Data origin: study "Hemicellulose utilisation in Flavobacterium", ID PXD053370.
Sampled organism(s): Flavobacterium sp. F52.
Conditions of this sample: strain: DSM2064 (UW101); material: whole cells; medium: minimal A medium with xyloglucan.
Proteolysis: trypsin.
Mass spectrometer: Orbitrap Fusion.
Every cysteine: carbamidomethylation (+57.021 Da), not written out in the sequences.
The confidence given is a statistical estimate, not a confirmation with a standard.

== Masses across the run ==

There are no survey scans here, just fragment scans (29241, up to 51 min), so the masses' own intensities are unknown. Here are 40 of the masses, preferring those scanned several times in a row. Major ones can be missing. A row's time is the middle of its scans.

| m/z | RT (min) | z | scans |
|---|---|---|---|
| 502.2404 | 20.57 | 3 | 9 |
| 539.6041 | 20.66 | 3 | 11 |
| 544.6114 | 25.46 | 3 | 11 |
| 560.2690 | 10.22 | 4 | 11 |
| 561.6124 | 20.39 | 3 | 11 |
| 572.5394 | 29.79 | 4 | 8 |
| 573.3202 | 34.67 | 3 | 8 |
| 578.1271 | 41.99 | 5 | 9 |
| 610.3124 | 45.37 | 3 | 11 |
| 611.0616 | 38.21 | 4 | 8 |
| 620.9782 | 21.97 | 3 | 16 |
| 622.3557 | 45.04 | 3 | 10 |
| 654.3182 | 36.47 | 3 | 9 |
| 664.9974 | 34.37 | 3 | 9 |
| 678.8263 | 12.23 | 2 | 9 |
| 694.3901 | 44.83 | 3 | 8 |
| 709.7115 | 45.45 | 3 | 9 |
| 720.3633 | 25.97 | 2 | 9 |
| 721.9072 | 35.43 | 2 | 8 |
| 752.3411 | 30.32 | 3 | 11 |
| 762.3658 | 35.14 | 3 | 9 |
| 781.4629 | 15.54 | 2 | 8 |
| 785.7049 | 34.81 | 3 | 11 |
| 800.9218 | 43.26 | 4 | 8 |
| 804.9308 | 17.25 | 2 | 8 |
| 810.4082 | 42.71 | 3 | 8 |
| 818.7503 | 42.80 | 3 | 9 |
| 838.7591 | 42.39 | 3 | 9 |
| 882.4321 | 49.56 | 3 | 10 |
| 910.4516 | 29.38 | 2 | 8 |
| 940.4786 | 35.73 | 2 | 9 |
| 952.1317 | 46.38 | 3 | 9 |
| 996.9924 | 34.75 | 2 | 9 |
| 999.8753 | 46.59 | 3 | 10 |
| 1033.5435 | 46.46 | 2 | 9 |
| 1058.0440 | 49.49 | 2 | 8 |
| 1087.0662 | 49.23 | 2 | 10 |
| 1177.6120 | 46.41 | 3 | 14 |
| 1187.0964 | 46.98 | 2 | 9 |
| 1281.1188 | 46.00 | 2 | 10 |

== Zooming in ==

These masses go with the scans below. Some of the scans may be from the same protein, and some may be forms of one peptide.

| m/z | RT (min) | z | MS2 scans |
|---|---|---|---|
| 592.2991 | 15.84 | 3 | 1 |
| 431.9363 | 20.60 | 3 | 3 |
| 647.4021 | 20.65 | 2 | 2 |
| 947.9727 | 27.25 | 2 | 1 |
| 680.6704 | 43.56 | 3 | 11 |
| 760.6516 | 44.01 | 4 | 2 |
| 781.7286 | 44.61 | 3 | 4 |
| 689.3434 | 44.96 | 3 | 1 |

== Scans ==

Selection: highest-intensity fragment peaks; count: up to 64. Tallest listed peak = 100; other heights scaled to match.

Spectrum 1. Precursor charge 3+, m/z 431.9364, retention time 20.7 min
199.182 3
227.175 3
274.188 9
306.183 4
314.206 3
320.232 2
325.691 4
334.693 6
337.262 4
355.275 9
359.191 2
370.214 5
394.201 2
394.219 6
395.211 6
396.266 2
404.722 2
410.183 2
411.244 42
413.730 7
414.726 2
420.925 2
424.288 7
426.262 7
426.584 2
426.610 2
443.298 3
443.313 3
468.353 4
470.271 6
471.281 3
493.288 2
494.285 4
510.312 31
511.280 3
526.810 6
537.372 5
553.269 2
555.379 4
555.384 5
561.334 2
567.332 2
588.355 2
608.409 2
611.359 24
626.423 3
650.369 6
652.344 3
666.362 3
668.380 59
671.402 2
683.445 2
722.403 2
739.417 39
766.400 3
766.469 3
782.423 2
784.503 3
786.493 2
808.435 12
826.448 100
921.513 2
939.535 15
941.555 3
Ion assignments: {"int LL": 227.18, "y2": 274.19, "y5^2": 306.18, "int LIS": 314.21, "y6-H2O^2": 325.69, "y6^2": 334.69, "b3-H2O": 337.26, "b3": 355.28, "y7^2": 370.21, "y3-NH3": 394.22, "y8-H2O^2": 404.72, "y3": 411.24, "y8^2": 413.73, "prec-NH3^3": 426.26, "b4": 468.35, "y9^2": 470.27, "y4-NH3": 493.29, "y4": 510.31, "y10^2": 526.81, "b5-H2O": 537.37, "b5": 555.38, "b6-H2O": 608.41, "y5": 611.36, "b6": 626.42, "y6-H2O": 650.37, "y6": 668.38, "b7": 683.45, "y7-NH3": 722.40, "y7": 739.42, "b8-H2O": 766.47, "b8": 784.50, "y8-H2O": 808.44, "y8": 826.45, "y9-H2O": 921.51, "y9": 939.54}
Possible peptides:
* KLLISAGTVHVR (0.99)

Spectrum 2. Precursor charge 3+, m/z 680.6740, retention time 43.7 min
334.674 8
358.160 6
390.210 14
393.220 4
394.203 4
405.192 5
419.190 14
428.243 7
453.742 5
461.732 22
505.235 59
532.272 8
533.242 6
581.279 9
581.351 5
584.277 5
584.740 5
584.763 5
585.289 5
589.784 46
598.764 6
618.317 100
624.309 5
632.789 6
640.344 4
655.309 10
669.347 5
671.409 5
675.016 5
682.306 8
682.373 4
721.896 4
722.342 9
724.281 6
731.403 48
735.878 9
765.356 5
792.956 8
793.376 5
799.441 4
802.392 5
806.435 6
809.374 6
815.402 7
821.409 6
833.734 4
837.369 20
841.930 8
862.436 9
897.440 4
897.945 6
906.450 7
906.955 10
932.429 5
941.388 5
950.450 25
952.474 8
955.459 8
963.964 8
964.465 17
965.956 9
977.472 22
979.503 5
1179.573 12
Ion assignments: {"b3": 358.16, "y3": 390.21, "b7^2": 419.19, "y4": 505.24, "b9^2": 532.27, "b10-NH3^2": 581.28, "b10^2": 589.78, "y5": 618.32, "b11^2": 655.31, "y6": 731.40, "a7": 809.37, "b7": 837.37, "y14^2": 841.93, "y7": 862.44, "y15-H2O^2": 897.44, "y15-NH3^2": 897.95, "y15^2": 906.45, "y15^2 isotope": 906.96, "b8-H2O": 932.43, "b8": 950.45, "y16-NH3^2": 955.46, "y16^2": 963.96, "y16^2 isotope": 964.47, "y8": 977.47}
Possible peptides:
* LDEVDHQILDMLIDNTR (0.99)

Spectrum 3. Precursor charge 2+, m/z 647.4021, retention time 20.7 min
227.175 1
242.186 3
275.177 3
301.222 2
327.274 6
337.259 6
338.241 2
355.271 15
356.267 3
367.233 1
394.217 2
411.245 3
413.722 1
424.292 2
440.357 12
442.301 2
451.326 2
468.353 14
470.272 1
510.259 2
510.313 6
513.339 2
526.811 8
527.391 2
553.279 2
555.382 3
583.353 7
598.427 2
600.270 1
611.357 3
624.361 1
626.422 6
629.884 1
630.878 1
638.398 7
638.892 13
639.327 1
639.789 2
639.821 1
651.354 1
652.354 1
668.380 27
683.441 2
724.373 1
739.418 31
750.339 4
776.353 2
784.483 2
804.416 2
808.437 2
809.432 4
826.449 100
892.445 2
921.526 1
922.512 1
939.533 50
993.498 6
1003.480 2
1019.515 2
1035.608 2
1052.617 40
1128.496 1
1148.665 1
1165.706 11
The same neutral mass as scan 1, in a different charge state and at about the same time. Shared peaks include scan 1's y4, y5, y6, y7, y8, y9, y9^2 and y10^2.
Ion assignments: {"int LL": 227.18, "b2": 242.19, "a3": 327.27, "b3-H2O": 337.26, "b3-NH3": 338.24, "b3": 355.27, "y3-NH3": 394.22, "y3": 411.25, "a4": 440.36, "b4-NH3": 451.33, "b4": 468.35, "y9^2": 470.27, "y4": 510.31, "y10^2": 526.81, "a5": 527.39, "b5": 555.38, "y11^2": 583.35, "a6": 598.43, "y5": 611.36, "b6": 626.42, "prec-H2O^2": 638.40, "prec-NH3^2": 638.89, "y6-NH3": 651.35, "y6": 668.38, "b7": 683.44, "y7": 739.42, "b8": 784.48, "y8-H2O": 808.44, "y8": 826.45, "y9-H2O": 921.53, "y9-NH3": 922.51, "y9": 939.53, "y10": 1052.62, "y11-NH3": 1148.67, "y11": 1165.71}
Possible peptides:
* KLLISAGTVHVR (0.99)

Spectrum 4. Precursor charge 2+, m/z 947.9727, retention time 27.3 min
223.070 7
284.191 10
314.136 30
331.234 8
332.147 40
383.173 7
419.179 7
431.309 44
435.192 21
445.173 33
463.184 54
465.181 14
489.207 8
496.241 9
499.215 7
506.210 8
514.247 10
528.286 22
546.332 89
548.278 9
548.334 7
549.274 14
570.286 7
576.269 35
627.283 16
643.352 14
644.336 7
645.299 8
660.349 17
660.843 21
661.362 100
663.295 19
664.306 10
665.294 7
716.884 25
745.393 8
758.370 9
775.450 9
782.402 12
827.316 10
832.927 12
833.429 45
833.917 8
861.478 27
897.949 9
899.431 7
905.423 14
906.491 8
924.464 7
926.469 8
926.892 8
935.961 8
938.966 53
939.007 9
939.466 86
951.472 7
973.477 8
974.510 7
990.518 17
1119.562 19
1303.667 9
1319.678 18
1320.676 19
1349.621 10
Ion assignments: {"b3-H2O": 314.14, "b3": 332.15, "y3": 431.31, "a4": 435.19, "b4-H2O": 445.17, "b4": 463.18, "y4": 546.33, "b5": 576.27, "y5-H2O": 643.35, "y5-NH3": 644.34, "y11^2": 660.35, "y5": 661.36, "b6": 663.30, "y12^2": 716.88, "b7-H2O": 758.37, "y13^2": 782.40, "y14^2": 832.93, "y7": 861.48, "b8": 905.42, "prec-H2O^2": 938.97, "prec-NH3^2": 939.47, "y8": 990.52, "y9": 1119.56, "y11": 1319.68, "y11 isotope": 1320.68, "b12": 1349.62}
Possible peptides:
* TETMISLEESIN[Deamidated]DKKR (0.99)

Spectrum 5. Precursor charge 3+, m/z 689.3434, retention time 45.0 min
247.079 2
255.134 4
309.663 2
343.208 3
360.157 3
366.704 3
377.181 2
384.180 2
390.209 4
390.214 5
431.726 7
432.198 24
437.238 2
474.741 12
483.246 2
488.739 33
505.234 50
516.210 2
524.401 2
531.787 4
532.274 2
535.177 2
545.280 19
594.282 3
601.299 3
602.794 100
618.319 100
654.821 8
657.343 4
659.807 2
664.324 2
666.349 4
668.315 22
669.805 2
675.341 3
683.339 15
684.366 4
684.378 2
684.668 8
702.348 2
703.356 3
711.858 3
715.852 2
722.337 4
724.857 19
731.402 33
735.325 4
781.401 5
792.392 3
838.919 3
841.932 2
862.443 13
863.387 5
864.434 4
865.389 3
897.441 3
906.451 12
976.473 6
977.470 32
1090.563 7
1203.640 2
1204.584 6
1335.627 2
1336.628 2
Compared with scan 2, the neutral mass is about 26.01 Da heavier. The peaks in common include that scan's y3, y4, y5, y6, y7, y8, y14^2 and y15^2. Moved by the same mass, divided by the ion's charge: that scan's b7 to 863.39, b7^2 to 432.20, b8 to 976.47, b9^2 to 545.28, b10^2 to 602.79.
Ion assignments: {"b2": 255.13, "y5^2": 309.66, "int LDM": 360.16, "b3": 384.18, "y3": 390.21, "y7^2": 431.73, "b7^2": 432.20, "b4": 483.25, "b8^2": 488.74, "y4": 505.23, "b9^2": 545.28, "b10-NH3^2": 594.28, "y5-NH3": 601.30, "b10^2": 602.79, "y5": 618.32, "y11-H2O^2": 657.34, "b11-NH3^2": 659.81, "y11^2": 666.35, "b11^2": 668.32, "prec-H2O^3": 683.34, "b12-H2O^2": 715.85, "b12^2": 724.86, "y6": 731.40, "b6": 735.33, "b13^2": 781.40, "y13^2": 792.39, "b14^2": 838.92, "y14^2": 841.93, "y7": 862.44, "b7": 863.39, "y15-H2O^2": 897.44, "y15^2": 906.45, "b8": 976.47, "y8": 977.47, "y9": 1090.56, "y10": 1203.64, "b10": 1204.58, "b11": 1335.63, "b11 isotope": 1336.63}
Possible peptides:
* [Delta:H(2)C(2)]-LDEVDHQILDMLIDNTR (0.55)
* none of these (0.45)

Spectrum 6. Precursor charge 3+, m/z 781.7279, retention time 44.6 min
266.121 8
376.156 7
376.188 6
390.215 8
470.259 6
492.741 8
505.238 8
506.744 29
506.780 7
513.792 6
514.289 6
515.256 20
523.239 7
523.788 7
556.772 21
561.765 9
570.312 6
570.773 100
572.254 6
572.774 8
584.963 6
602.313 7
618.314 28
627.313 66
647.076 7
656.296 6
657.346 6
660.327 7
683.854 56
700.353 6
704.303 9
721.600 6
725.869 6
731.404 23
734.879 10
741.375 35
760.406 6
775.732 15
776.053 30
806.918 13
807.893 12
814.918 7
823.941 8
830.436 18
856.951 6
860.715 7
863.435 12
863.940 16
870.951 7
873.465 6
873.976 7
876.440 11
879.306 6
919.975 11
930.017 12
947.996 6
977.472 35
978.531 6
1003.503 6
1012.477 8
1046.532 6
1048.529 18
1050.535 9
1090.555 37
Compared with scan 2, the neutral mass is about 303.16 Da heavier. The peaks in common include that scan's y3, y4, y5, y6 and y8. Shifted by that mass, divided by the ion's charge: that scan's b7^2 to 570.77 (b9^2 here), b9^2 to 683.85 (b11^2 here), b10^2 to 741.38 (b12^2 here).
Ion assignments: {"y3": 390.22, "int QILD": 470.26, "y4": 505.24, "b8^2": 506.74, "b4-NH3": 515.26, "b9-H2O^2": 561.77, "b9^2": 570.77, "y10^2": 602.31, "y5": 618.31, "b10^2": 627.31, "y11-H2O^2": 657.35, "b11^2": 683.85, "y12-H2O^2": 725.87, "y6": 731.40, "y12^2": 734.88, "b12^2": 741.38, "b6": 760.41, "prec-H2O^3": 775.73, "prec-NH3^3": 776.05, "b14^2": 863.44, "b14^2 isotope": 863.94, "b15^2": 919.98, "y8": 977.47, "b8": 1012.48, "y9": 1090.56}
Possible peptides:
* FRLDEVDHQILDMLIDNTR (0.99)

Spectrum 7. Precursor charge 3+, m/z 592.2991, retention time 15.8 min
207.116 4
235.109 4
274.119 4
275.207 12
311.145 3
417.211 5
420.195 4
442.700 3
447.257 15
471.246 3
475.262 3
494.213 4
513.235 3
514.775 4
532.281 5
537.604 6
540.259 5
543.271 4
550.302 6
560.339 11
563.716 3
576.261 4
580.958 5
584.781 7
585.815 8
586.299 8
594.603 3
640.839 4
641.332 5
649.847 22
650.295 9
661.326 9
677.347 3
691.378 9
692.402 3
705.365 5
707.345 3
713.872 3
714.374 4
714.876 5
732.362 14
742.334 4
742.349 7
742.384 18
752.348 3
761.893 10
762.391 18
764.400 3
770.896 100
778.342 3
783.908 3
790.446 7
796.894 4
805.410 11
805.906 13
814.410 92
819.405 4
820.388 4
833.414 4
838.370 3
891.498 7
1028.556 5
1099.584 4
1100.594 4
Ion assignments: {"a2": 207.12, "b2": 235.11, "b3-H2O": 274.12, "y2": 275.21, "b9^2": 442.70, "y4": 447.26, "y9^2": 514.78, "y10^2": 550.30, "y5": 560.34, "y11^2": 585.82, "prec-H2O^3": 586.30, "y12-H2O^2": 640.84, "y12-NH3^2": 641.33, "y12^2": 649.85, "y6": 691.38, "y13-NH3^2": 705.37, "y13^2": 713.87, "y13^2 isotope": 714.37, "y13^2 2nd isotope": 714.88, "b15-NH3^2": 742.33, "y14^2": 742.38, "y15-H2O^2": 761.89, "y15-NH3^2": 762.39, "y15^2": 770.90, "y7": 790.45, "y16-H2O^2": 805.41, "y16-H2O^2 isotope": 805.91, "y16^2": 814.41, "y8": 891.50, "y9": 1028.56, "y10": 1099.58, "y10 isotope": 1100.59}
Possible peptides:
* FSGGQQAAHTVMIGDKK (0.99)

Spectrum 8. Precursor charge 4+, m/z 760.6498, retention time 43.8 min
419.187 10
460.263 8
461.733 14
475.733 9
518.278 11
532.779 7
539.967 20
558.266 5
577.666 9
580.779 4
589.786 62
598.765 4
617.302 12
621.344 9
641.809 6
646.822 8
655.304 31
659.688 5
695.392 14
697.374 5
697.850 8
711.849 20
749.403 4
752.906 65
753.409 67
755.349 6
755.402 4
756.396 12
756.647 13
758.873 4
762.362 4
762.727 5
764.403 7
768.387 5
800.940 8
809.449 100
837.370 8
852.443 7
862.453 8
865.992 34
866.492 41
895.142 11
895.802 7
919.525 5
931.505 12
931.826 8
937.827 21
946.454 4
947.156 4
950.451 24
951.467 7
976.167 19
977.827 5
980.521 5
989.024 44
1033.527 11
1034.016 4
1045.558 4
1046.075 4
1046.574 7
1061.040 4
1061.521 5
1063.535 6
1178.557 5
Compared with scan 2, this peptide measures about 999.57 Da heavier. Recurring here: scan 2's b7, b7^2, b8, b10^2 and b11^2.
Ion assignments: {"b7^2": 419.19, "y8^2": 460.26, "b8^2": 475.73, "y14^3": 539.97, "y15^3": 577.67, "b10-H2O^2": 580.78, "b10^2": 589.79, "y16^3": 621.34, "b11^2": 655.30, "y17^3": 659.69, "y12^2": 695.39, "y18^3": 697.37, "b12^2": 711.85, "y13^2": 752.91, "y13^2 isotope": 753.41, "prec-NH3^4": 756.40, "prec-NH3^4 isotope": 756.65, "b13^2": 768.39, "y14-NH3^2": 800.94, "y14^2": 809.45, "b7": 837.37, "y15^2": 865.99, "y15^2 isotope": 866.49, "y8": 919.53, "y16^2": 931.51, "y24^3": 937.83, "b8": 950.45, "y25^3": 976.17, "y17-NH3^2": 980.52, "y17^2": 989.02, "y18^2": 1045.56, "b18^2": 1061.04, "b9": 1063.54, "b10": 1178.56}
Possible peptides:
* LDEVDHQILDMLIDNTRVPFTDIAKK (0.90)

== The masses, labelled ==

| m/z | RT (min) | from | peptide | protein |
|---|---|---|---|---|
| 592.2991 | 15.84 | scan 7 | FSGGQQAAHTVMIGDKK | - |
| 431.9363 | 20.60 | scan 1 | KLLISAGTVHVR | AsnC family transcriptional regulator (A0A1G5FPL7) |
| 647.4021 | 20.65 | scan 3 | KLLISAGTVHVR | AsnC family transcriptional regulator (A0A1G5FPL7) |
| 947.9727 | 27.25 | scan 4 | TETMISLEESIN[Deamidated]DKKR | AsnC family transcriptional regulator (A0A1G5FPL7) |
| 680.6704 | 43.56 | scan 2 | LDEVDHQILDMLIDNTR | AsnC family transcriptional regulator (A0A1G5FPL7) |
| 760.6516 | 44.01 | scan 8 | LDEVDHQILDMLIDNTRVPFTDIAKK | AsnC family transcriptional regulator (A0A1G5FPL7) |
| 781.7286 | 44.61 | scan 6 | FRLDEVDHQILDMLIDNTR | AsnC family transcriptional regulator (A0A1G5FPL7) |
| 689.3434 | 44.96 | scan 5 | [Delta:H(2)C(2)]-LDEVDHQILDMLIDNTR (uncertain) | AsnC family transcriptional regulator (A0A1G5FPL7), if the peptide is right |

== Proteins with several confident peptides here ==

- Scans 1, 2, 3, 4, 6 and 8: 5 peptides of AsnC family transcriptional regulator (asnC_4, A0A1G5FPL7, Flavobacterium anhuiense). These scans cover residues 4-42 and 135-150 of its 159 residues. Scan 5 may belong here too.